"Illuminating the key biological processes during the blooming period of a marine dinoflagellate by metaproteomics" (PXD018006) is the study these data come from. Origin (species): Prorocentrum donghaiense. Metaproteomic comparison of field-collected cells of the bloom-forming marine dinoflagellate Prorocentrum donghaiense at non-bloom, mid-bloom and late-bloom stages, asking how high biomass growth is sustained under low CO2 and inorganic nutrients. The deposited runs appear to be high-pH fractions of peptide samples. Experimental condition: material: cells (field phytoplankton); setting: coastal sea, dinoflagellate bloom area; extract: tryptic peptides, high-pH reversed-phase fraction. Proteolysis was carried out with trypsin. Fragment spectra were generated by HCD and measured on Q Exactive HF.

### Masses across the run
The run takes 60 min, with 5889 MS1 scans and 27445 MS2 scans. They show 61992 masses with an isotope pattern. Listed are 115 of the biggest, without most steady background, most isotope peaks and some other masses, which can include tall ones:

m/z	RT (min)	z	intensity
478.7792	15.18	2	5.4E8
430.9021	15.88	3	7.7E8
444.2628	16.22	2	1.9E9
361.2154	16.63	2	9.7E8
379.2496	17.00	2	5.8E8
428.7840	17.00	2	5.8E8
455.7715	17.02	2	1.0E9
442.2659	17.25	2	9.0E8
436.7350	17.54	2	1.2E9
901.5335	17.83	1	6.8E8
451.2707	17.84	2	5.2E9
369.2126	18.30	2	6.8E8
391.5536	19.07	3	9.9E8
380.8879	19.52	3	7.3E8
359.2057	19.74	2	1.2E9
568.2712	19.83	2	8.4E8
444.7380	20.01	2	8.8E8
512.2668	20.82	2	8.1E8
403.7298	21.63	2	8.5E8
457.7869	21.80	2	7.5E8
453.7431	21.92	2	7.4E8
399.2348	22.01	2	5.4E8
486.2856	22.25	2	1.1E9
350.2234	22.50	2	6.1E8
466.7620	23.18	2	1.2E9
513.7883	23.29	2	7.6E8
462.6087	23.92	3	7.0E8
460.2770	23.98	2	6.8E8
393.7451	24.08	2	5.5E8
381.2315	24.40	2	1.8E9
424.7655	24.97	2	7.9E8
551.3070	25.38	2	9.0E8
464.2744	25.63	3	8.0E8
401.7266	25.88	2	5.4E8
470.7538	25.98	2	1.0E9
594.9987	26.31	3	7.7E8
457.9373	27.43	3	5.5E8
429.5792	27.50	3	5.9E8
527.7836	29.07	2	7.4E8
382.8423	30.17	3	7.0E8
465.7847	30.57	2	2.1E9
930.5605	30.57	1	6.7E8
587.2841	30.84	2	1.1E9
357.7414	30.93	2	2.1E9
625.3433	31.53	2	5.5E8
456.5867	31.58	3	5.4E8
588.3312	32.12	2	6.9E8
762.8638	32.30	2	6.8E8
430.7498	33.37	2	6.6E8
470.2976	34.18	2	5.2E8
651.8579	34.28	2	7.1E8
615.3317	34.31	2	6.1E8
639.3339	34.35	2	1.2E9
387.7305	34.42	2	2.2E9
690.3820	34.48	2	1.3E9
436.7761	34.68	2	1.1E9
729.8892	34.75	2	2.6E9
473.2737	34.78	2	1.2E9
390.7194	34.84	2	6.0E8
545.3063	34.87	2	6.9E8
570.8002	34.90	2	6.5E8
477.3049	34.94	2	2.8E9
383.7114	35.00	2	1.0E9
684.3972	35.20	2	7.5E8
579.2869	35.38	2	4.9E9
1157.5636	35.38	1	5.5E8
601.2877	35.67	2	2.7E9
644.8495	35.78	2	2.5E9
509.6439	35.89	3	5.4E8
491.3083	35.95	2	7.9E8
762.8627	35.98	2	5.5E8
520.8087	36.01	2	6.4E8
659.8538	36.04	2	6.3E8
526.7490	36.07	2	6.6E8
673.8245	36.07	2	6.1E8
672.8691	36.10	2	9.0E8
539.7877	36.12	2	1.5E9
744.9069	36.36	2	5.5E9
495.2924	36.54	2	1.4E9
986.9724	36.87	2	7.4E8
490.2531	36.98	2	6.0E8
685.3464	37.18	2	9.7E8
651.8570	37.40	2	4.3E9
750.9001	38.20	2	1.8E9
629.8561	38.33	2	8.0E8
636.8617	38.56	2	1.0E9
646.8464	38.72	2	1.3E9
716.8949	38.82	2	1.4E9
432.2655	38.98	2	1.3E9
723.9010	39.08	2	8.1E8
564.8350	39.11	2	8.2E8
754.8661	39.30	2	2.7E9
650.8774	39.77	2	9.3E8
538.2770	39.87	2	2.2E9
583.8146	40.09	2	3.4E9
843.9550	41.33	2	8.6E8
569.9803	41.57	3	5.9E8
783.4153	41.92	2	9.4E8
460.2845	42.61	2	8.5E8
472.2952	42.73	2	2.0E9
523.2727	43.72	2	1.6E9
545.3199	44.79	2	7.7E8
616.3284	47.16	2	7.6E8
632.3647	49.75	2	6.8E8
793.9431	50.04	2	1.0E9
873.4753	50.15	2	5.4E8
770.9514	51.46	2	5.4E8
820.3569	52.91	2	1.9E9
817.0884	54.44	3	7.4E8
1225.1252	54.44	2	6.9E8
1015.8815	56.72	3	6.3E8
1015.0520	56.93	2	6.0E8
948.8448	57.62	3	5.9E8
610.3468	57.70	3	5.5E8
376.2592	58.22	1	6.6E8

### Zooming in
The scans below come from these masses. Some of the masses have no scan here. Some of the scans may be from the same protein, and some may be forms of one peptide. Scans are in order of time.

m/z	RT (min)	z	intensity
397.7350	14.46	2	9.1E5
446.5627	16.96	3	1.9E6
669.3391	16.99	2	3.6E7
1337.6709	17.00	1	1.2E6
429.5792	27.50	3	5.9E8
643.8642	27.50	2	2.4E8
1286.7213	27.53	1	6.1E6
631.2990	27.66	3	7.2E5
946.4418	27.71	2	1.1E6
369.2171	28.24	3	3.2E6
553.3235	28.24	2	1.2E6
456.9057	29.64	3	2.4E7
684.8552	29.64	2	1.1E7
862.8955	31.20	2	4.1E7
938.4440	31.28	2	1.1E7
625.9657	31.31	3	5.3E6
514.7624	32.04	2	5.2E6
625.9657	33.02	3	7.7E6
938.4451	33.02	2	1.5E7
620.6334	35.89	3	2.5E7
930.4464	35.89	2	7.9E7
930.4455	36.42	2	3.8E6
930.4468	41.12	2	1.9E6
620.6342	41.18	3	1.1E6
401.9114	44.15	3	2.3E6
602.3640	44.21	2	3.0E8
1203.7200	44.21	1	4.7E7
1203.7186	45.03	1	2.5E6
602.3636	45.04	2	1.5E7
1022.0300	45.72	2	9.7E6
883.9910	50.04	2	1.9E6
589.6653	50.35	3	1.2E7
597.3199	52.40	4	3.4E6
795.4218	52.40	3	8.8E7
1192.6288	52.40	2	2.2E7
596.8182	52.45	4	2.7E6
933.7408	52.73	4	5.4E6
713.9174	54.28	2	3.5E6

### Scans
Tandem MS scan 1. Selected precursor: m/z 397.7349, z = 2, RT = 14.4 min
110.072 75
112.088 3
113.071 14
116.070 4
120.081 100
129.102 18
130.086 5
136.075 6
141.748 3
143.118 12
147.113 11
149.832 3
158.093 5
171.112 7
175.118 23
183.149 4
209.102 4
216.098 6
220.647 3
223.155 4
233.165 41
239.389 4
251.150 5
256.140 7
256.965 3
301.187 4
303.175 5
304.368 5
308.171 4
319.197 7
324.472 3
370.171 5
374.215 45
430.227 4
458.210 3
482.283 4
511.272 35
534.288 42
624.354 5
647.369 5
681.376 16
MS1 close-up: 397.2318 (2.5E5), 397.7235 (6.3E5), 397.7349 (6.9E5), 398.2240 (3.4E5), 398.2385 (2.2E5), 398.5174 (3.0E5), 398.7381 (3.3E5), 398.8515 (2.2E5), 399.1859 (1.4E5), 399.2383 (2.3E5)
Fragment matches: immonium H 110.072; immonium R-17 112.088; a2 143.118; y1-17 158.093; b2 171.112; y1 175.118; internal HA 209.102; internal LH-28 223.155; internal LH 251.150; y4^2+ 256.140; y2 303.175; internal GLH 308.171; y3 374.215; y4 511.272; y5 624.354; y6 681.376
Candidate sequences:
1. LGLHAQR | 95%
Source protein: Uncharacterized protein (PCOR1329_LOCUS75733, A0ABN9XHJ7, Prorocentrum cordatum)

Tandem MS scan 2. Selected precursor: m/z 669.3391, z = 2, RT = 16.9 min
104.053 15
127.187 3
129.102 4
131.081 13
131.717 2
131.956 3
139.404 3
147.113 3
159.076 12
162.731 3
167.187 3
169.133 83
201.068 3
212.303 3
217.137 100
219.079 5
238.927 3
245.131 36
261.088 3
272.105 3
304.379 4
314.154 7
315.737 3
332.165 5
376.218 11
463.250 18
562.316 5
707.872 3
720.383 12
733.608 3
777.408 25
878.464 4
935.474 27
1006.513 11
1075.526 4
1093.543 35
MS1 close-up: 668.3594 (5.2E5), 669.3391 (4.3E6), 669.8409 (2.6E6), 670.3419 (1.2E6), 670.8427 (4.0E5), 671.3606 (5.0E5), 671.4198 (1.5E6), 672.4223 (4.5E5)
Fragment matches: immonium M 104.053; y1-18 129.102; internal SA-28 131.081; y1 147.113; internal SA 159.076; internal MS-18 201.068; a2 217.137; internal MS 219.079; b2 245.131; b3-18 314.154; b3 332.165; y4 376.218; y5 463.250; y6 562.316; y8 720.383; y9 777.408; y10 878.464; y11 935.474; y12 1006.513; y13-18 1075.526; y13 1093.543
Candidate sequences:
1. IMSAGTGGTVSGTAK | 99%
Source protein: Tryptophan synthase beta chain-like PALP domain-containing protein (PCOR1329_LOCUS29382, A0ABN9SG27, Prorocentrum cordatum)

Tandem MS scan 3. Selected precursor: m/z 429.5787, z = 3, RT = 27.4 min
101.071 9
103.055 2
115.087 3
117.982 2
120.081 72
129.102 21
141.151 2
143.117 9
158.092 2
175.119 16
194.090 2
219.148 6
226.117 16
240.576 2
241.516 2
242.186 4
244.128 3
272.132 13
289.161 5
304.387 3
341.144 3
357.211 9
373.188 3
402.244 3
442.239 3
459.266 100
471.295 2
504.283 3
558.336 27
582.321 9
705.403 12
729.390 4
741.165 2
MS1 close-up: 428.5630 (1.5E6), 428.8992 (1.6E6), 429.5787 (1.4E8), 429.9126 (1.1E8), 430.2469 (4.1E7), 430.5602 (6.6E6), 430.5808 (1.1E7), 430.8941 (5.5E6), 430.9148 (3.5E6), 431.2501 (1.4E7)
Fragment matches: immonium Q 101.071; immonium F 120.081; y1-17 158.092; y1 175.119; internal PQ 226.117; b2 242.186; internal KD 244.128; y2-17 272.132; y2 289.161; internal DPQ 341.144; b3 357.211; internal PQF 373.188; y3 402.244; y4-17 442.239; y4 459.266; y5 558.336; b5 582.321; y6 705.403; b6 729.390
Candidate sequences:
1. LKDPQFVGINR | 98%
Source protein: Serine/threonine-protein phosphatase (PCOR1329_LOCUS66349, A0ABN9WG58, Prorocentrum cordatum)

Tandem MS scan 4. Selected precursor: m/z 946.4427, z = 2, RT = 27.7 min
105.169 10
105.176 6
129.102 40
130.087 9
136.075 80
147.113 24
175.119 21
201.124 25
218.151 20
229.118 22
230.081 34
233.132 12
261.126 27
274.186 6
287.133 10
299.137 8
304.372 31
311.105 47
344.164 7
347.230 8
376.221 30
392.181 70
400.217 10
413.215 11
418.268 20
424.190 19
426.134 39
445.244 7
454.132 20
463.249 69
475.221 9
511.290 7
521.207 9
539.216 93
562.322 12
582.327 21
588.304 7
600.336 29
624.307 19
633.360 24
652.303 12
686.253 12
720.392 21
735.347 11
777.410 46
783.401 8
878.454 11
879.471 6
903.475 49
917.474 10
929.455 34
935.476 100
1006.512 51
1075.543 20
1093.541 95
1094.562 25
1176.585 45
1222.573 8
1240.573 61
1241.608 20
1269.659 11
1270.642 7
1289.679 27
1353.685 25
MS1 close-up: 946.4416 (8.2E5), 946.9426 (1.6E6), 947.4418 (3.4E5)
Relative to scan 2, this peptide measures about 554.21 Da heavier. Shared peaks include scan 2's y5, y6, y8, y9, y10, y11, y12 and y13.
Fragment matches: y1-18 129.102; y1-17 130.087; immonium Y 136.075; y1 147.113; a2 201.124; y2 218.151; b2 229.118; internal M(ox)I-28 233.132; internal M(ox)I 261.126; internal AGTG 287.133; internal YM(ox) 311.105; y4 376.221; b3 392.181; internal YM(ox)I 424.190; internal DYM(ox) 426.134; y5-18 445.244; y5 463.249; b4-64 475.221; b4-18 521.207; b4 539.216; y6 562.322; b5-64 588.304; a5 624.307; b5 652.303; y8 720.392; y9 777.410; y10 878.454; y11-18 917.474; y11 935.476; y12 1006.512; y13-18 1075.543; y13 1093.541; y14-64 1176.585; y14-18 1222.573; y14 1240.573; y15 1353.685
Candidate sequences:
1. LDYM(ox)IM(ox)SAGTGGTVSGTAK | 99%
Source protein: Tryptophan synthase beta chain-like PALP domain-containing protein (PCOR1329_LOCUS29382, A0ABN9SG27, Prorocentrum cordatum)

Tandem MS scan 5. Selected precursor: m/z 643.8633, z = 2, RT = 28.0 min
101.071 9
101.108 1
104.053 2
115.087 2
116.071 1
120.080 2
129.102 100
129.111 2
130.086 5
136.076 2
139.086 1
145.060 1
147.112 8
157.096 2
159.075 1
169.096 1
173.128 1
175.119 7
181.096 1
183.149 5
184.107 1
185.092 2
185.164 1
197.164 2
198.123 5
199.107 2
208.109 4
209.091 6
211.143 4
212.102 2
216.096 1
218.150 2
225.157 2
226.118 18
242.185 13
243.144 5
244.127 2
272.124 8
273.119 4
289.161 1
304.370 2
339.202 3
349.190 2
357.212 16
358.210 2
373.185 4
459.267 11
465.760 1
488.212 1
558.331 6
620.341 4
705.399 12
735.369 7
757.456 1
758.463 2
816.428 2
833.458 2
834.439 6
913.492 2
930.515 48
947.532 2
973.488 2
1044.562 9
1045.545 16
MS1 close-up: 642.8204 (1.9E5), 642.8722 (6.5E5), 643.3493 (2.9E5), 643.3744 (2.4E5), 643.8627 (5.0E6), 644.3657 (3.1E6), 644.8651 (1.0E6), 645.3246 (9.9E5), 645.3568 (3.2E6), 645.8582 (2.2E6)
Same neutral mass as scan 3, at another charge. The peaks in common include scan 3's b2, b3, y1, y2, y4, y5 and y6.
Fragment matches: immonium Q 101.071; immonium K 101.108; immonium F 120.080; y1 175.119; b2-17 225.157; b2 242.185; y2 289.161; b3-18 339.202; b3 357.212; internal PQF 373.185; y4 459.267; y8^2+ 465.760; internal DPQF 488.212; y5 558.331; y6 705.399; y7-17 816.428; y7 833.458; y8-17 913.492; y8 930.515; y9 1045.545
Candidate sequences:
1. LKDPQFVGINR | 99%
Source protein: Serine/threonine-protein phosphatase (PCOR1329_LOCUS66349, A0ABN9WG58, Prorocentrum cordatum)

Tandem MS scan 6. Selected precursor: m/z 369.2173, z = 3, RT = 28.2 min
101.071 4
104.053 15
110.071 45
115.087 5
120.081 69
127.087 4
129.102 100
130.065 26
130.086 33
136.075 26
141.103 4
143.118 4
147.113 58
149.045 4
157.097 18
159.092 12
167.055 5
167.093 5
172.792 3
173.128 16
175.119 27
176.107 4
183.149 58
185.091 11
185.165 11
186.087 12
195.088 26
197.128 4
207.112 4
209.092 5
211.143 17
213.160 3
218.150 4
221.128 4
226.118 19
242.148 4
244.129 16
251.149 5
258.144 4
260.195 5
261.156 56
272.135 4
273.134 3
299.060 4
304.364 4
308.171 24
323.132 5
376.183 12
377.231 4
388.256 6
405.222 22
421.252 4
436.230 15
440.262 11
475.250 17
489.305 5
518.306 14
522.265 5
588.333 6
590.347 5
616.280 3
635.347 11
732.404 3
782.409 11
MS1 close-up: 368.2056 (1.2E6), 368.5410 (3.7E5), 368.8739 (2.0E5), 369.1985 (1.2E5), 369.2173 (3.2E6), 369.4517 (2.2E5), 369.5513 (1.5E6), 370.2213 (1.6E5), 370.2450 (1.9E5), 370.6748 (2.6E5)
Fragment matches: immonium H 110.071; y1-18 129.102; y1-17 130.086; y1 147.113; a2 183.149; b2 211.143; y2-17 244.129; y2 261.156; internal LGH 308.171; y3 376.183; internal PLGH 405.222; internal LGHL 421.252; y4 475.250; b5 518.306; y5 588.333; y7 782.409
Candidate sequences:
1. LPLGHLVDNK | 99%
Source protein: Serine/threonine-protein phosphatase (PCOR1329_LOCUS66349, A0ABN9WG58, Prorocentrum cordatum)

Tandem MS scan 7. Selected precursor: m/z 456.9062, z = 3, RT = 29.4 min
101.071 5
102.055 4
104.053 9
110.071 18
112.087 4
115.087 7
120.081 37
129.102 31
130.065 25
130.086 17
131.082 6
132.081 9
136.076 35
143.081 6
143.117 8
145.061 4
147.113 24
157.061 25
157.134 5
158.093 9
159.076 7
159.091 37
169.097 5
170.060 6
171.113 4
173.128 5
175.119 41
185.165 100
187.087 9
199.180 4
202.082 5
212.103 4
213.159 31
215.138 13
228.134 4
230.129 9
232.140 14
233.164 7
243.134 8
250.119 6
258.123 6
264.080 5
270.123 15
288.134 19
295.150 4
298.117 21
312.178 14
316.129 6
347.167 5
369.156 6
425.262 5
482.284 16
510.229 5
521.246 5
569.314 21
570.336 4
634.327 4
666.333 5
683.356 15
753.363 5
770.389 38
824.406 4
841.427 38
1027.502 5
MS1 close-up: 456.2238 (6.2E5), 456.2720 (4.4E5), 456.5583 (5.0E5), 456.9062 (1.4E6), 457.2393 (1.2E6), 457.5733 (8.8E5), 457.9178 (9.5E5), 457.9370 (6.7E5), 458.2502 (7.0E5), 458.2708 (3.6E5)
Fragment matches: immonium E 102.055; immonium H 110.071; immonium R-17 112.087; internal AS-28 131.082; internal GL-28 143.117; internal SG 145.061; y1-17 158.093; internal AS 159.076; immonium W 159.091; internal GL 171.113; y1 175.119; a2 185.165; internal SN 202.082; b2 213.159; internal LE-28 215.138; internal WA-28 230.129; internal LE 243.134; internal WA 258.123; internal EW-28 288.134; y2-17 295.150; internal EW-18 298.117; y2 312.178; internal EW 316.129; y3 425.262; y4 482.284; y5 569.314; y6-17 666.333; y6 683.356; y7-17 753.363; y7 770.389; y8-17 824.406; y8 841.427; y9 1027.502
Candidate sequences:
1. VLEWASNSGLHR | 99%
Source protein: Uncharacterized protein (PCOR1329_LOCUS17479, A0ABN9R4B2, Prorocentrum cordatum)

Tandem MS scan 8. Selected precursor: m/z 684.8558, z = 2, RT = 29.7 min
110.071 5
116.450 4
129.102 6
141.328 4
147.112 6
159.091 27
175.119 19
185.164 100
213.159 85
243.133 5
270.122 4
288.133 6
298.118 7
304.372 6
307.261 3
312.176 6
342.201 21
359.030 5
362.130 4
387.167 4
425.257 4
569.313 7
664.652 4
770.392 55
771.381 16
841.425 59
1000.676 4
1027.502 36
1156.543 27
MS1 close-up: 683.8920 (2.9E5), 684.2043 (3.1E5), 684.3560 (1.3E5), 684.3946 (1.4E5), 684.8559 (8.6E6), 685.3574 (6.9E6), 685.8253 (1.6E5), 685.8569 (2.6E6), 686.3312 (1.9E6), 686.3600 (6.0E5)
Same neutral mass as scan 7, at another charge and at about the same time. The peaks in common include scan 7's b2, y1, y2, y3, y5, y7, y8 and y9.
Fragment matches: immonium H 110.071; immonium W 159.091; y1 175.119; a2 185.164; b2 213.159; internal LE 243.133; y2 312.176; b3 342.201; internal EWA 387.167; y3 425.257; y5 569.313; y7 770.392; y8 841.425; y9 1027.502; y10 1156.543
Candidate sequences:
1. VLEWASNSGLHR | 99%
Source protein: Uncharacterized protein (PCOR1329_LOCUS17479, A0ABN9R4B2, Prorocentrum cordatum)

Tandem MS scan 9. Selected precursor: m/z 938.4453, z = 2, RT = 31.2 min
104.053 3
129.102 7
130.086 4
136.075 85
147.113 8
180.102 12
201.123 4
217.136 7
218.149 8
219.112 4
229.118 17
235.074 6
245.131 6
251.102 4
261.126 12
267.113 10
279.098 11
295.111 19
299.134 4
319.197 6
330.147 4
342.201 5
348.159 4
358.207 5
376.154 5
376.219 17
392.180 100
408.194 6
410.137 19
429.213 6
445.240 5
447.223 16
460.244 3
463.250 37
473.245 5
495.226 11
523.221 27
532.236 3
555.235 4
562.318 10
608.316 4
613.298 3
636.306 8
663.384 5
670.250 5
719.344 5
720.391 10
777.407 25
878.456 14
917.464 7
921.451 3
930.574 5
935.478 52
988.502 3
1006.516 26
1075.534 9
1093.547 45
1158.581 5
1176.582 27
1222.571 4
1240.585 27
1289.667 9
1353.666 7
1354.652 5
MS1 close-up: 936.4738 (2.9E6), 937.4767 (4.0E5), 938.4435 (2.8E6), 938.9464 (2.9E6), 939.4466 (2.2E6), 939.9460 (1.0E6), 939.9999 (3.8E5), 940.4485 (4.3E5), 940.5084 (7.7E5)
Against scan 4, this peptide measures about 15.99 Da lighter. Shared peaks include scan 4's y8, y9, y10, y11, y12, y13, y14 and y15. Moved by the same mass: that scan's b4 to 523.221, b5 to 636.306.
Fragment matches: immonium M 104.053; y1-18 129.102; y1-17 130.086; immonium Y 136.075; y1 147.113; a2 201.123; internal MI-28 217.136; y2 218.149; b2 229.118; internal M(ox)S 235.074; internal MI 245.131; internal DY-28 251.102; internal IM(ox) 261.126; internal DY 279.098; internal YM 295.111; y3 319.197; internal IM(ox)S-18 330.147; internal IM(ox)S 348.159; y4-18 358.207; y4 376.219; b3 392.180; internal YMI 408.194; internal DYM 410.137; y5-18 445.240; y5 463.250; a4 495.226; b4 523.221; y6 562.318; b5 636.306; b6-64 719.344; y8 720.391; y9 777.407; y10 878.456; y11-18 917.464; y11 935.478; y12-18 988.502; y12 1006.516; y13-18 1075.534; y13 1093.547; y14-64 1176.582; y14-18 1222.571; y14 1240.585; y15-64 1289.667; y15 1353.666
Candidate sequences:
1. LDYMIM(ox)SAGTGGTVSGTAK | 99%
Source protein: Tryptophan synthase beta chain-like PALP domain-containing protein (PCOR1329_LOCUS29382, A0ABN9SG27, Prorocentrum cordatum)

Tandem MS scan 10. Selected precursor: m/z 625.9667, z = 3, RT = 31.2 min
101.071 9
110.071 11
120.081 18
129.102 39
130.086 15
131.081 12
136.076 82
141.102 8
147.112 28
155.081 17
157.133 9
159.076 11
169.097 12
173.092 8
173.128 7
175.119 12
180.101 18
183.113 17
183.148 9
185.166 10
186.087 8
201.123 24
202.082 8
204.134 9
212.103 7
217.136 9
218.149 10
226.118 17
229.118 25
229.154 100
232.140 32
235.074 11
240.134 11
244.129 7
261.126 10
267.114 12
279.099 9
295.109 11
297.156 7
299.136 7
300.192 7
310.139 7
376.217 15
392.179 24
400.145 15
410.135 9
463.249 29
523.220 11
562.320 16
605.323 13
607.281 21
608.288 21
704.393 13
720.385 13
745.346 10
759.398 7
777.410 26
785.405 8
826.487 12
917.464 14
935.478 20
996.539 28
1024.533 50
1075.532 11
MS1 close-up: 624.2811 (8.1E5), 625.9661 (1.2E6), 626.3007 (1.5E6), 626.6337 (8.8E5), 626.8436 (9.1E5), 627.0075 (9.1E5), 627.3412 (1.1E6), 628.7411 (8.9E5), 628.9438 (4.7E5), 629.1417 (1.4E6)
Same neutral mass as scan 9, at another charge and at about the same time. Recurring here: scan 9's y1, y2, y4, y5, y6, y8, y9 and y11.
Fragment matches: y1-18 129.102; y1-17 130.086; immonium Y 136.076; y1 147.112; y4-17^2+ 180.101; a2 201.123; y2 218.149; internal VSG-18 226.118; b2 229.118; internal VSG 244.129; y4 376.217; b3 392.179; internal DYM 410.135; y5 463.249; b4 523.220; y6 562.320; y8 720.385; y9-18 759.398; y9 777.410; y11-18 917.464; y11 935.478; y13-18 1075.532
Candidate sequences:
1. LDYMIM(ox)SAGTGGTVSGTAK | 95%
Source protein: Tryptophan synthase beta chain-like PALP domain-containing protein (PCOR1329_LOCUS29382, A0ABN9SG27, Prorocentrum cordatum)

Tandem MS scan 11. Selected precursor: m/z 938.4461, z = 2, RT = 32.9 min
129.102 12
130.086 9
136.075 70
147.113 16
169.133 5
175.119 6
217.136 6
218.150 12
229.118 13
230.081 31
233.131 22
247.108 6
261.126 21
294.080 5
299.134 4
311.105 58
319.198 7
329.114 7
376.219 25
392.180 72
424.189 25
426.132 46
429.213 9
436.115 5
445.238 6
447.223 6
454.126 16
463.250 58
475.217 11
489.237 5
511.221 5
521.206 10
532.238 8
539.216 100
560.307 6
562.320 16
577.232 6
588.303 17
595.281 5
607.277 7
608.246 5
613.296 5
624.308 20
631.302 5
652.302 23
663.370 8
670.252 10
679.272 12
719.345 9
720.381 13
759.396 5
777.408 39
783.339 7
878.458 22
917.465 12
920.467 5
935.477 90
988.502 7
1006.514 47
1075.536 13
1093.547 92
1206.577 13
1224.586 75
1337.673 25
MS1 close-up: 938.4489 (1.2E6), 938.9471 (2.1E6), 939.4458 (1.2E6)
The same neutral mass as scan 10, at another charge, but 2 min later. A modification may sit on another residue here, which would move the fragments between the two sites. Shared peaks include scan 10's y1, y2, y4, y5, y6, y8, y9 and y11.
Fragment matches: y1-18 129.102; y1-17 130.086; immonium Y 136.075; y1 147.113; y2 218.150; b2 229.118; internal M(ox)I-28 233.131; internal M(ox)I 261.126; internal YM(ox) 311.105; y3 319.198; y4 376.219; b3 392.180; internal YM(ox)I 424.189; internal DYM(ox) 426.132; y5-18 445.238; y5 463.250; b4-64 475.217; a4 511.221; b4-18 521.206; b4 539.216; y6 562.320; b5-64 588.303; a5 624.308; b5 652.302; y7 663.370; b6-64 719.345; y8 720.381; y9-18 759.396; y9 777.408; b6 783.339; y10 878.458; y11-18 917.465; y11 935.477; y12-18 988.502; y12 1006.514; y13-18 1075.536; y13 1093.547; y14-18 1206.577; y14 1224.586; y15 1337.673
Candidate sequences:
1. LDYM(ox)IMSAGTGGTVSGTAK | 99%
Source protein: Tryptophan synthase beta chain-like PALP domain-containing protein (PCOR1329_LOCUS29382, A0ABN9SG27, Prorocentrum cordatum)

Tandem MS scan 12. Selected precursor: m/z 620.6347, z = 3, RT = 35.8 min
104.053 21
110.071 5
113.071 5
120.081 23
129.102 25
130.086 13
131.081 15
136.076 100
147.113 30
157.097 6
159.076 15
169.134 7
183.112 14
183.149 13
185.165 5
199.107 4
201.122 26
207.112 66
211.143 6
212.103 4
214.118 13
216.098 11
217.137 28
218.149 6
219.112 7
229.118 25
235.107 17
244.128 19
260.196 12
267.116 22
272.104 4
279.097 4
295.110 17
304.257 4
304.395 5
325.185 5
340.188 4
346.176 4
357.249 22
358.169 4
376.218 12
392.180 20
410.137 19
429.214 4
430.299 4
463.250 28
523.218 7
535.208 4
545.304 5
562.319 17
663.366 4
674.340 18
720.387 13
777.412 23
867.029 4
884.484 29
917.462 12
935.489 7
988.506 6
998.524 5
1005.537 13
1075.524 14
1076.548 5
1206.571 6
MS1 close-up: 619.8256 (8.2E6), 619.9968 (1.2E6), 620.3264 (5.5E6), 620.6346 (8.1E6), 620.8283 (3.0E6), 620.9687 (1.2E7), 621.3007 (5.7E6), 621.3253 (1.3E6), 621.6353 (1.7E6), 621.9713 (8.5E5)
Against scan 9, the neutral mass is about 15.99 Da lighter. Shared peaks include that scan's b4, y1, y2, y4, y5, y6, y8 and y9.
Fragment matches: immonium M 104.053; y1-18 129.102; y1-17 130.086; internal SA-28 131.081; immonium Y 136.076; y1 147.113; internal SA 159.076; a2 201.122; internal SAG 216.098; y2 218.149; b2 229.118; internal VSG 244.128; internal YM-28 267.116; internal DY 279.097; internal YM 295.110; y4 376.218; b3 392.180; internal DYM 410.137; y5 463.250; b4 523.218; y6 562.319; y7 663.366; y8 720.387; y9 777.412; y11-18 917.462; y12-18 988.506; y14-18 1206.571
Candidate sequences:
1. LDYMIMSAGTGGTVSGTAK | 99%
Source protein: Tryptophan synthase beta chain-like PALP domain-containing protein (PCOR1329_LOCUS29382, A0ABN9SG27, Prorocentrum cordatum)

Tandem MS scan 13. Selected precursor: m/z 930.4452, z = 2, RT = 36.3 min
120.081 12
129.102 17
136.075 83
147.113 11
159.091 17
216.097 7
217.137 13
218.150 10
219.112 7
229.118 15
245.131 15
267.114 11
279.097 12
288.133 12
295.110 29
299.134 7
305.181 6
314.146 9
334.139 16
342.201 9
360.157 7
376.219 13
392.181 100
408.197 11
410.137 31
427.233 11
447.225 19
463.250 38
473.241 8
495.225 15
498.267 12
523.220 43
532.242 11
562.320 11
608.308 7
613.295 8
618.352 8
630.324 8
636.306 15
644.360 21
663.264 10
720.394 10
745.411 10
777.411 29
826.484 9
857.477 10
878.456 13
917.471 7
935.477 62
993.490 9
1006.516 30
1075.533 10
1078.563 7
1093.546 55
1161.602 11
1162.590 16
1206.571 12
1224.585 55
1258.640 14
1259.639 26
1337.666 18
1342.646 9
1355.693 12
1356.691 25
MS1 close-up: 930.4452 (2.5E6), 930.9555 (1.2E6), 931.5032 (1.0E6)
The same neutral mass as scan 12, in a different charge state and at about the same time. Recurring here: scan 12's b4, y1, y2, y4, y5, y6, y8 and y9.
Fragment matches: y1-18 129.102; immonium Y 136.075; y1 147.113; internal SAG 216.097; internal MI-28 217.137; y2 218.150; b2 229.118; internal MI 245.131; internal YM-28 267.114; internal DY 279.097; internal YM 295.110; y4 376.219; b3 392.181; internal YMI 408.197; internal DYM 410.137; y5 463.250; a4 495.225; b4 523.220; y6 562.320; a5 608.308; b5 636.306; y8 720.394; y9 777.411; y10 878.456; y11-18 917.471; y11 935.477; y12 1006.516; y13-18 1075.533; y13 1093.546; y14-18 1206.571; y14 1224.585; y15 1337.666
Candidate sequences:
1. LDYMIMSAGTGGTVSGTAK | 99%
Source protein: Tryptophan synthase beta chain-like PALP domain-containing protein (PCOR1329_LOCUS29382, A0ABN9SG27, Prorocentrum cordatum)

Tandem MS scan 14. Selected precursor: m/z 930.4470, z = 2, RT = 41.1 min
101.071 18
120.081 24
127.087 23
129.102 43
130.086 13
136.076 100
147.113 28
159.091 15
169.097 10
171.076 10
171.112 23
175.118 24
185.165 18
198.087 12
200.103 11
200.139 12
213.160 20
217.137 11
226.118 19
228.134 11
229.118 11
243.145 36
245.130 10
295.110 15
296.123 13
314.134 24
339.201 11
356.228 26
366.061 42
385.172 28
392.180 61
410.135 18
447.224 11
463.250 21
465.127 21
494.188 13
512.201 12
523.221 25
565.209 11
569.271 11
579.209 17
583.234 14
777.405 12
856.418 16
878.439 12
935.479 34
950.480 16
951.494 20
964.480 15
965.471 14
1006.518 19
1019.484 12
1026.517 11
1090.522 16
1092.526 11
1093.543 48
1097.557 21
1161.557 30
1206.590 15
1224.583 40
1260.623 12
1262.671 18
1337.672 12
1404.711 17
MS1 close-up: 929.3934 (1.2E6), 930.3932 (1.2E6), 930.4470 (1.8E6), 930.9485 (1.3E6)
The same neutral mass as scan 12, at another charge, but 5 min later. Recurring here: scan 12's b2, b3, b4, y1, y5 and y9.
Fragment matches: y1-18 129.102; y1-17 130.086; immonium Y 136.076; y1 147.113; y2-18 200.139; b2 229.118; b3 392.180; internal DYM 410.135; y5 463.250; b4 523.221; y9 777.405; y11 935.479; y12 1006.518; y13 1093.543; y14-18 1206.590; y14 1224.583; y15 1337.672
Candidate sequences:
1. LDYMIMSAGTGGTVSGTAK | 99%
Source protein: Tryptophan synthase beta chain-like PALP domain-containing protein (PCOR1329_LOCUS29382, A0ABN9SG27, Prorocentrum cordatum)

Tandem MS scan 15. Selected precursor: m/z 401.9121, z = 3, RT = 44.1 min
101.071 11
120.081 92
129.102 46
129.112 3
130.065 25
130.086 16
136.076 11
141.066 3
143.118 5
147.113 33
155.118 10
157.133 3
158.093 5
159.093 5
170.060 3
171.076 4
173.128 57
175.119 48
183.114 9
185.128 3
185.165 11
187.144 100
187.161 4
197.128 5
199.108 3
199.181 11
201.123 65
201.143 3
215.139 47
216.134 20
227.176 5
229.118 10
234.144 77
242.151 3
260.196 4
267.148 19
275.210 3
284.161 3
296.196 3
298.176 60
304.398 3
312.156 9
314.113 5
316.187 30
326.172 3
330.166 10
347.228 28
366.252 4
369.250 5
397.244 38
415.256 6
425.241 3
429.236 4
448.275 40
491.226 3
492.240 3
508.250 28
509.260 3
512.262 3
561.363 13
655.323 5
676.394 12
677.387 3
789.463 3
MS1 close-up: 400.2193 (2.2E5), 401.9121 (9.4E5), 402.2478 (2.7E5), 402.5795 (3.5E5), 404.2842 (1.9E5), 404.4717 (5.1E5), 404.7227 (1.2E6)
Fragment matches: y1-18 129.102; y1-17 130.086; y1 147.113; internal TV-28 173.128; internal TV-18 183.114; a2 187.144; b2-18 197.128; internal TV 201.123; b2 215.139; y2-18 216.134; internal ID 229.118; y2 234.144; b3-18 298.176; internal DIT-18 312.156; b3 316.187; internal DIT 330.166; y3 347.228; b4-18 397.244; b4 415.256; internal TVID 429.236; y4 448.275; y5 561.363; y6 676.394; y7 789.463
Candidate sequences:
1. TLTVIDITLSK | 99%
Source protein: DNA/RNA-binding protein Alba-like domain-containing protein (PCOR1329_LOCUS47666, A0ABN9UDQ0, Prorocentrum cordatum)

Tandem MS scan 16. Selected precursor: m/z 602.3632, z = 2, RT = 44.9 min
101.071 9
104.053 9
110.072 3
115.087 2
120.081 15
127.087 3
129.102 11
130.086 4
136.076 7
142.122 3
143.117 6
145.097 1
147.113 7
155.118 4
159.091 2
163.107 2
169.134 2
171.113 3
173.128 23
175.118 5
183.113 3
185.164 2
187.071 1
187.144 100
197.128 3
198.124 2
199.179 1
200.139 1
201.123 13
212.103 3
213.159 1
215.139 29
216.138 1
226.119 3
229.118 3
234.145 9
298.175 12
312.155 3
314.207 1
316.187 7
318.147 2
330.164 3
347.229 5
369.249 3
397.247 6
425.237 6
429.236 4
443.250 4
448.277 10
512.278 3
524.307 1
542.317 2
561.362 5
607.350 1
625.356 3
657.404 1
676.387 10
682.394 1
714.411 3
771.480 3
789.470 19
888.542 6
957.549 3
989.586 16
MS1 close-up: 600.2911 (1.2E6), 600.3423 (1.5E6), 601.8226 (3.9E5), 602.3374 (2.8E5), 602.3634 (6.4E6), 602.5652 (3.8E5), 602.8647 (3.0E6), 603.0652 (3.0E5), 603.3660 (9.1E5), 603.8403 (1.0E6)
Same neutral mass as scan 15, in a different charge state. Recurring here: that scan's b3, y1, y2, y3, y4, y5, y6 and y7.
Fragment matches: y1-18 129.102; y1-17 130.086; y1 147.113; internal TV-28 173.128; internal TV-18 183.113; internal VI-28 185.164; a2 187.144; b2-18 197.128; internal TV 201.123; internal VI 213.159; b2 215.139; y2-18 216.138; internal ID 229.118; y2 234.145; b3-18 298.175; internal DIT-18 312.155; internal LTV 314.207; b3 316.187; internal DIT 330.164; y3 347.229; b4-18 397.247; internal TVID 429.236; internal IDIT 443.250; y4 448.277; y5 561.362; b6-18 625.356; y6 676.387; y7 789.470; y8 888.542; y9 989.586
Candidate sequences:
1. TLTVIDITLSK | 99%
Source protein: DNA/RNA-binding protein Alba-like domain-containing protein (PCOR1329_LOCUS47666, A0ABN9UDQ0, Prorocentrum cordatum)

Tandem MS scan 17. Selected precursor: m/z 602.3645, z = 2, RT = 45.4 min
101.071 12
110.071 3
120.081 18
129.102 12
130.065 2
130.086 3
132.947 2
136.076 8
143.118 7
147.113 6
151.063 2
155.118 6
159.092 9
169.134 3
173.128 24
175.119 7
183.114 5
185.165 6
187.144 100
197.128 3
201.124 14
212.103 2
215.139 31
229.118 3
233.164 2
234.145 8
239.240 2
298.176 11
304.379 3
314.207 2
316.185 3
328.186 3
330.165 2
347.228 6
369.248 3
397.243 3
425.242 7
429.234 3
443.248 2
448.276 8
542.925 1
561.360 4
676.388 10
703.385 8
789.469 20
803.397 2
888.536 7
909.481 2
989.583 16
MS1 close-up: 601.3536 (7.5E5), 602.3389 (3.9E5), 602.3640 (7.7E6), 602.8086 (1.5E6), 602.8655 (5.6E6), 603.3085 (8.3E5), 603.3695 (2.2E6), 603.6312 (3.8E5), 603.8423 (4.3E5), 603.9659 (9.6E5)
Same neutral mass as scan 15, at another charge. Shared peaks include scan 15's b3, y1, y2, y3, y4, y5, y6 and y7.
Fragment matches: y1-18 129.102; y1-17 130.086; y1 147.113; internal TV-28 173.128; internal TV-18 183.114; a2 187.144; b2-18 197.128; internal TV 201.124; b2 215.139; internal ID 229.118; y2 234.145; b3-18 298.176; internal LTV 314.207; b3 316.185; internal VID 328.186; internal DIT 330.165; y3 347.228; b4-18 397.243; internal TVID 429.234; internal IDIT 443.248; y4 448.276; y5 561.360; y6 676.388; y7 789.469; y8 888.536; y9 989.583
Candidate sequences:
1. TLTVIDITLSK | 99%
Source protein: DNA/RNA-binding protein Alba-like domain-containing protein (PCOR1329_LOCUS47666, A0ABN9UDQ0, Prorocentrum cordatum)

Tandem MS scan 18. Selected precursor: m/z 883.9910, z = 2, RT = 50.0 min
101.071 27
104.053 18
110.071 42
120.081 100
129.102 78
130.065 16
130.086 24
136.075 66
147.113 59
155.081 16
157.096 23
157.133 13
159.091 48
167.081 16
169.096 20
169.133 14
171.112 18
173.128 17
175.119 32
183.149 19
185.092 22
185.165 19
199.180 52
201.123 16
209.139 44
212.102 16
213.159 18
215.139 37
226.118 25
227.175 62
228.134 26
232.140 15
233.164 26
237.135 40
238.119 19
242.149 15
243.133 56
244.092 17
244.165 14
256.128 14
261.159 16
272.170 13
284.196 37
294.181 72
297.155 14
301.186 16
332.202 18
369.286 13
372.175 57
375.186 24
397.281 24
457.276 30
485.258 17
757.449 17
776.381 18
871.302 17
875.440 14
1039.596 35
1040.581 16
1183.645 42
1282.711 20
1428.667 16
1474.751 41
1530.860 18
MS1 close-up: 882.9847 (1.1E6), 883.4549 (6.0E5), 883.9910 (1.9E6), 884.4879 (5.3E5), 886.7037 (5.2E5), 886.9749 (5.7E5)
Fragment matches: immonium H 110.071; immonium F 120.081; y1 175.119; a2 209.139; b2 237.135; y2 272.170; b3-18 332.202; y7 757.449; y14 1530.860
Candidate sequences:
1. HVLALFDVDGTLTIPR | 90%
Source protein: Phosphomannomutase (PCOR1329_LOCUS83567, A0ABN9Y8Q8, Prorocentrum cordatum)

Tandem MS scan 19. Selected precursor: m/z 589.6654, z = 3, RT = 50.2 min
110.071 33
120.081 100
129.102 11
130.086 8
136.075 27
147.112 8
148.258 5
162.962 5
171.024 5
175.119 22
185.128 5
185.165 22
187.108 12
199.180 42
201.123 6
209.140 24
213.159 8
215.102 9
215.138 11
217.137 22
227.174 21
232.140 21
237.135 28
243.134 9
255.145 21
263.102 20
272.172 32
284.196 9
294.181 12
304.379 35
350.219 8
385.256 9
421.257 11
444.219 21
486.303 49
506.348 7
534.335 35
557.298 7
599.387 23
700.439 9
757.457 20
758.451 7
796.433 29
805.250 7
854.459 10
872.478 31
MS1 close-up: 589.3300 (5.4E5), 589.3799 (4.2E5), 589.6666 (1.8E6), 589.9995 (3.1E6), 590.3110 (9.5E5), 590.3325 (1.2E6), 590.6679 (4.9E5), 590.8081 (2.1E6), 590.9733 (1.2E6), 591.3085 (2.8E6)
Same neutral mass as scan 18, at another charge and at about the same time. The peaks in common include that scan's b2, y1, y2 and y7.
Fragment matches: immonium H 110.071; immonium F 120.081; y1 175.119; internal LA 185.128; internal VL-28 185.165; internal DV-28 187.108; a2 209.140; internal VL 213.159; internal DV 215.102; internal TL 215.138; b2 237.135; y2-17 255.145; internal FD 263.102; y2 272.172; internal VLA 284.196; b3 350.219; y3 385.256; b4 421.257; y4 486.303; a5 506.348; b5 534.335; y5 599.387; y6 700.439; y7 757.457; b7 796.433; y8 872.478
Candidate sequences:
1. HVLALFDVDGTLTIPR | 99%
Source protein: Phosphomannomutase (PCOR1329_LOCUS83567, A0ABN9Y8Q8, Prorocentrum cordatum)

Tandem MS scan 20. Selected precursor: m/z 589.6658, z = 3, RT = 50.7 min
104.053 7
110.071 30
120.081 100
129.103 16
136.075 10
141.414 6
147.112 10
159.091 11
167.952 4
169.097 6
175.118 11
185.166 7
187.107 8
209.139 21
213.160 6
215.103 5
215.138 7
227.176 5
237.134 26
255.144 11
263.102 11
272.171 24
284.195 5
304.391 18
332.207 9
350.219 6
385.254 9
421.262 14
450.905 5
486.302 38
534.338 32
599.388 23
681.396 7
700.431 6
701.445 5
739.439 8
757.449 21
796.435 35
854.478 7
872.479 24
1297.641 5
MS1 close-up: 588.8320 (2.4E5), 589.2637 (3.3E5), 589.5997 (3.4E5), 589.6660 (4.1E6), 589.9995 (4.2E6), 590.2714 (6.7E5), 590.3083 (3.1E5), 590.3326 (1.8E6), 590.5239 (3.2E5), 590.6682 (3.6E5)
The same precursor as scan 19. The peaks in common include scan 19's y1, y2, y3, y4, y5, y6, y7 and y8.
Fragment matches: immonium H 110.071; immonium F 120.081; y1 175.118; internal VL-28 185.166; internal DV-28 187.107; a2 209.139; internal VL 213.160; internal DV 215.103; internal TL 215.138; b2 237.134; y2-17 255.144; internal FD 263.102; y2 272.171; internal VLA 284.195; b3-18 332.207; b3 350.219; y3 385.254; b4 421.262; y4 486.302; b5 534.338; y5 599.388; b6 681.396; y6 700.431; y7-18 739.439; y7 757.449; b7 796.435; y8-18 854.478; y8 872.479
Candidate sequences:
1. HVLALFDVDGTLTIPR | 99%
Source protein: Phosphomannomutase (PCOR1329_LOCUS83567, A0ABN9Y8Q8, Prorocentrum cordatum)

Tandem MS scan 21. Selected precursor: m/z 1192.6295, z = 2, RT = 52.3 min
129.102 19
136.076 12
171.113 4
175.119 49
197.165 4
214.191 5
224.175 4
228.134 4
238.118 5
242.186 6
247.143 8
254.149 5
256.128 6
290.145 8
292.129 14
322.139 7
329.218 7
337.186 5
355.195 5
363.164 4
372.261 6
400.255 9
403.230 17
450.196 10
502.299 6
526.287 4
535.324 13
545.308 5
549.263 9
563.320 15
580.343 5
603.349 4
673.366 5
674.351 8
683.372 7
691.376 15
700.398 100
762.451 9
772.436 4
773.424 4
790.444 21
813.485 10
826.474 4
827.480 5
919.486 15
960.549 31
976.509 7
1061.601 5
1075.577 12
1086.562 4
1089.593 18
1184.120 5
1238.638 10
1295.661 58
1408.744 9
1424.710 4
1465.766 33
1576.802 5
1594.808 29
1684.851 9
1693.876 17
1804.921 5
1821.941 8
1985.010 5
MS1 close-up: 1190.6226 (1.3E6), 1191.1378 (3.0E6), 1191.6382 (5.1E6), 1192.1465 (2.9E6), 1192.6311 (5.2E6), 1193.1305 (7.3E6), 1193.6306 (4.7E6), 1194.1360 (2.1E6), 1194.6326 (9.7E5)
Fragment matches: immonium Y 136.076; internal GI 171.113; y1 175.119; a2 214.191; b2-18 224.175; internal QV 228.134; b2 242.186; y2 290.145; internal YQ 292.129; internal SAY 322.139; b3 329.218; internal AYQ 363.164; a4 372.261; b4 400.255; y3 403.230; internal SAYQ 450.196; y4 502.299; internal PTVLD 526.287; a5 535.324; b5 563.320; y5 603.349; b6-18 673.366; b6-17 674.351; y6-17 683.372; b6 691.376; y6 700.398; a7 762.451; b7-18 772.436; b7-17 773.424; b7 790.444; y7 813.485; b8 919.486; y8 960.549; b9 976.509; a10 1061.601; y9 1075.577; b10 1089.593; precursor-17^2+ 1184.120; y10 1238.638; y11 1295.661; y12 1408.744; b13 1424.710; y13 1465.766; y14-18 1576.802; y14 1594.808; b15 1684.851; y15 1693.876; y16-17 1804.921; y16 1821.941; y17 1985.010
Candidate sequences:
1. KLSAYQVEGIGYDFIPTVLDR | 99%
Source protein: Tryptophan synthase beta chain-like PALP domain-containing protein (PCOR1329_LOCUS29382, A0ABN9SG27, Prorocentrum cordatum)

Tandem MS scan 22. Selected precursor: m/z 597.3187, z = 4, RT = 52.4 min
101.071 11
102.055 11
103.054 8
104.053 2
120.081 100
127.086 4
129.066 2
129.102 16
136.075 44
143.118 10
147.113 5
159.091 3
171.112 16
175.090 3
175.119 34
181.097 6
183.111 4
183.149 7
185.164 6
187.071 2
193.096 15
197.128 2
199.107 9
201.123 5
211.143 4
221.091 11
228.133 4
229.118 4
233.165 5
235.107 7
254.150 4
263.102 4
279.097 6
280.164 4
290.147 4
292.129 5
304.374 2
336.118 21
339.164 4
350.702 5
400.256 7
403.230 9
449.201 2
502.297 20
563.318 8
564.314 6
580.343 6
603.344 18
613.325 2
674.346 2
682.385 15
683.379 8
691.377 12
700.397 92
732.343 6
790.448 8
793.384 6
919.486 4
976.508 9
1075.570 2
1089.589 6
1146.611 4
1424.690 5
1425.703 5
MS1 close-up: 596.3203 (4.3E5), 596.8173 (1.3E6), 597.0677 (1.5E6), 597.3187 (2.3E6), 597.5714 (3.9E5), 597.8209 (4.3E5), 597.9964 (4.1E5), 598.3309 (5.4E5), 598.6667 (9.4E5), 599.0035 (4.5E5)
Fragment matches: immonium Q 101.071; immonium E 102.055; immonium F 120.081; immonium Y 136.075; internal GI-28 143.118; internal GI 171.112; y1 175.119; internal PT-18 181.097; internal LS-18 183.111; internal IP-28 183.149; internal EG 187.071; internal GY-28 193.096; internal PT 199.107; internal LS 201.123; internal IP 211.143; internal GY 221.091; internal QV 228.133; internal VE 229.118; internal AY 235.107; internal DF 263.102; internal YD 279.097; y2 290.147; internal YQ 292.129; internal GYD 336.118; y6^2+ 350.702; b4 400.256; y3 403.230; internal IGYD 449.201; y4 502.297; b5 563.318; y5 603.344; b6-17 674.346; y6-18 682.385; b6 691.377; y6 700.397; b7 790.448; b8 919.486; b9 976.508; y9 1075.570; b10 1089.589; b11 1146.611; b13 1424.690; b13 13C 1425.703
Candidate sequences:
1. KLSAYQVEGIGYDFIPTVLDR isolated at M+2 | 99%
Source protein: Tryptophan synthase beta chain-like PALP domain-containing protein (PCOR1329_LOCUS29382, A0ABN9SG27, Prorocentrum cordatum)

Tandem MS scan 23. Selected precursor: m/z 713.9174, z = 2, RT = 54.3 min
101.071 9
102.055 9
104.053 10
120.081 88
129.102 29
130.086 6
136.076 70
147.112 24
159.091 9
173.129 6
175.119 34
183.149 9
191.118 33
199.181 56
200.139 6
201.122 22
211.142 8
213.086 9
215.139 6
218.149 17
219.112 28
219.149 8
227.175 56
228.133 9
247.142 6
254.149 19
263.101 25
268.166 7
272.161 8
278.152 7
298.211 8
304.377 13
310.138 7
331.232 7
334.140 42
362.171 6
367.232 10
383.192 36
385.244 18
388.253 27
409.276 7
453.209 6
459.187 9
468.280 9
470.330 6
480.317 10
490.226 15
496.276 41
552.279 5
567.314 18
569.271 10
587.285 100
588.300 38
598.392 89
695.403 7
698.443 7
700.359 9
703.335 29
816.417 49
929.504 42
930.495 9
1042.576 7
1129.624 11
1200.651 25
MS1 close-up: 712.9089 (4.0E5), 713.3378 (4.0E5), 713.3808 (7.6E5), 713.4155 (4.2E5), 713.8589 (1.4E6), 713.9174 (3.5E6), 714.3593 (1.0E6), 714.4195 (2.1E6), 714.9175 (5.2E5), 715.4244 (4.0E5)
Fragment matches: immonium Q 101.071; y1 175.119; a2 199.181; b2 227.175; internal LAS-18 254.149; internal LAS 272.161; b3 298.211; b4-18 367.232; b4 385.244; b5-18 480.317; y5 588.300; y6 703.335; y7 816.417; y8 929.504; y9 1042.576; y10 1129.624; y11 1200.651
Candidate sequences:
1. LLASLLLDAVQDR | 99%
Source protein: HEAT repeat-containing protein 1 (PCOR1329_LOCUS39104, A0ABN9THF1, Prorocentrum cordatum)

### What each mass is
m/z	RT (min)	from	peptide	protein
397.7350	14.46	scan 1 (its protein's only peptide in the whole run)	LGLHAQR	Uncharacterized protein (A0ABN9XHJ7) (rests on one peptide)
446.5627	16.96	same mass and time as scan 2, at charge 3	IMSAGTGGTVSGTAK	Tryptophan synthase beta chain-like PALP domain-containing protein (A0ABN9SG27)
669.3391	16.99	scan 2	IMSAGTGGTVSGTAK	Tryptophan synthase beta chain-like PALP domain-containing protein (A0ABN9SG27)
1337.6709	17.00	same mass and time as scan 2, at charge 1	IMSAGTGGTVSGTAK	Tryptophan synthase beta chain-like PALP domain-containing protein (A0ABN9SG27)
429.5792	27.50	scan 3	LKDPQFVGINR	Serine/threonine-protein phosphatase (A0ABN9WG58)
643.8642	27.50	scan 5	LKDPQFVGINR	Serine/threonine-protein phosphatase (A0ABN9WG58)
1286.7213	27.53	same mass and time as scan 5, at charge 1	LKDPQFVGINR	Serine/threonine-protein phosphatase (A0ABN9WG58)
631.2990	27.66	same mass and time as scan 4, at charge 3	LDYM(ox)IM(ox)SAGTGGTVSGTAK	Tryptophan synthase beta chain-like PALP domain-containing protein (A0ABN9SG27)
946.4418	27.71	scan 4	LDYM(ox)IM(ox)SAGTGGTVSGTAK	Tryptophan synthase beta chain-like PALP domain-containing protein (A0ABN9SG27)
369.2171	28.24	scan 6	LPLGHLVDNK	Serine/threonine-protein phosphatase (A0ABN9WG58)
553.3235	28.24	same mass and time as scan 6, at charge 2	LPLGHLVDNK	Serine/threonine-protein phosphatase (A0ABN9WG58)
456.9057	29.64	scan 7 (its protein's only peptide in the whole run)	VLEWASNSGLHR	Uncharacterized protein (A0ABN9R4B2) (rests on one peptide)
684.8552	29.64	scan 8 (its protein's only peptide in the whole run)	VLEWASNSGLHR	Uncharacterized protein (A0ABN9R4B2) (rests on one peptide)
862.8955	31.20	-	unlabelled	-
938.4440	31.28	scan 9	LDYMIM(ox)SAGTGGTVSGTAK	Tryptophan synthase beta chain-like PALP domain-containing protein (A0ABN9SG27)
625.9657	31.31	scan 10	LDYMIM(ox)SAGTGGTVSGTAK	Tryptophan synthase beta chain-like PALP domain-containing protein (A0ABN9SG27)
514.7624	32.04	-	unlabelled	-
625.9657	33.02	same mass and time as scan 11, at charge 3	LDYM(ox)IMSAGTGGTVSGTAK	Tryptophan synthase beta chain-like PALP domain-containing protein (A0ABN9SG27)
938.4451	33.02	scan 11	LDYM(ox)IMSAGTGGTVSGTAK	Tryptophan synthase beta chain-like PALP domain-containing protein (A0ABN9SG27)
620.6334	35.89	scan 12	LDYMIMSAGTGGTVSGTAK	Tryptophan synthase beta chain-like PALP domain-containing protein (A0ABN9SG27)
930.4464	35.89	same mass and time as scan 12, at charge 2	LDYMIMSAGTGGTVSGTAK	Tryptophan synthase beta chain-like PALP domain-containing protein (A0ABN9SG27)
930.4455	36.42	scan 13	LDYMIMSAGTGGTVSGTAK	Tryptophan synthase beta chain-like PALP domain-containing protein (A0ABN9SG27)
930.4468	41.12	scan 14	LDYMIMSAGTGGTVSGTAK	Tryptophan synthase beta chain-like PALP domain-containing protein (A0ABN9SG27)
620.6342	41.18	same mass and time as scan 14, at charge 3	LDYMIMSAGTGGTVSGTAK	Tryptophan synthase beta chain-like PALP domain-containing protein (A0ABN9SG27)
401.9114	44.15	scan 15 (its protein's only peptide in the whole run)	TLTVIDITLSK	DNA/RNA-binding protein Alba-like domain-containing protein (A0ABN9UDQ0) (rests on one peptide)
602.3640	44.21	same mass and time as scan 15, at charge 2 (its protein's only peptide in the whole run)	TLTVIDITLSK	DNA/RNA-binding protein Alba-like domain-containing protein (A0ABN9UDQ0) (rests on one peptide)
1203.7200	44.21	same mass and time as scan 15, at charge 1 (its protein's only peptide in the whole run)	TLTVIDITLSK	DNA/RNA-binding protein Alba-like domain-containing protein (A0ABN9UDQ0) (rests on one peptide)
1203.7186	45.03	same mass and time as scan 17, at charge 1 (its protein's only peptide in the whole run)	TLTVIDITLSK	DNA/RNA-binding protein Alba-like domain-containing protein (A0ABN9UDQ0) (rests on one peptide)
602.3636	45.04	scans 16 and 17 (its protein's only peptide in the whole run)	TLTVIDITLSK	DNA/RNA-binding protein Alba-like domain-containing protein (A0ABN9UDQ0) (rests on one peptide)
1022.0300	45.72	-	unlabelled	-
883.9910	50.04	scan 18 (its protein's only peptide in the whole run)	HVLALFDVDGTLTIPR	Phosphomannomutase (A0ABN9Y8Q8) (rests on one peptide)
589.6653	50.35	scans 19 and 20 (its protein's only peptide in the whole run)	HVLALFDVDGTLTIPR	Phosphomannomutase (A0ABN9Y8Q8) (rests on one peptide)
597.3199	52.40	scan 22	KLSAYQVEGIGYDFIPTVLDR isolated at M+2	Tryptophan synthase beta chain-like PALP domain-containing protein (A0ABN9SG27)
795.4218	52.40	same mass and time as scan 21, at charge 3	KLSAYQVEGIGYDFIPTVLDR	Tryptophan synthase beta chain-like PALP domain-containing protein (A0ABN9SG27)
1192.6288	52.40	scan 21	KLSAYQVEGIGYDFIPTVLDR	Tryptophan synthase beta chain-like PALP domain-containing protein (A0ABN9SG27)
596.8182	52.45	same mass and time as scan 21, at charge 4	KLSAYQVEGIGYDFIPTVLDR	Tryptophan synthase beta chain-like PALP domain-containing protein (A0ABN9SG27)
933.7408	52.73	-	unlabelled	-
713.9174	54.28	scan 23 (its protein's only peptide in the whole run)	LLASLLLDAVQDR	HEAT repeat-containing protein 1 (A0ABN9THF1) (rests on one peptide)

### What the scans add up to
- Scans 2, 4, 9, 10, 11, 12, 13, 14, 21 and 22: 3 peptides of Tryptophan synthase beta chain-like PALP domain-containing protein (PCOR1329_LOCUS29382, A0ABN9SG27, Prorocentrum cordatum). These scans cover residues 253-271 and 309-329 of its 433 residues.
- Scans 3, 5 and 6: 2 peptides of Serine/threonine-protein phosphatase (PCOR1329_LOCUS66349, A0ABN9WG58, Prorocentrum cordatum). These scans cover residues 207-217 and 254-263 of its 705 residues.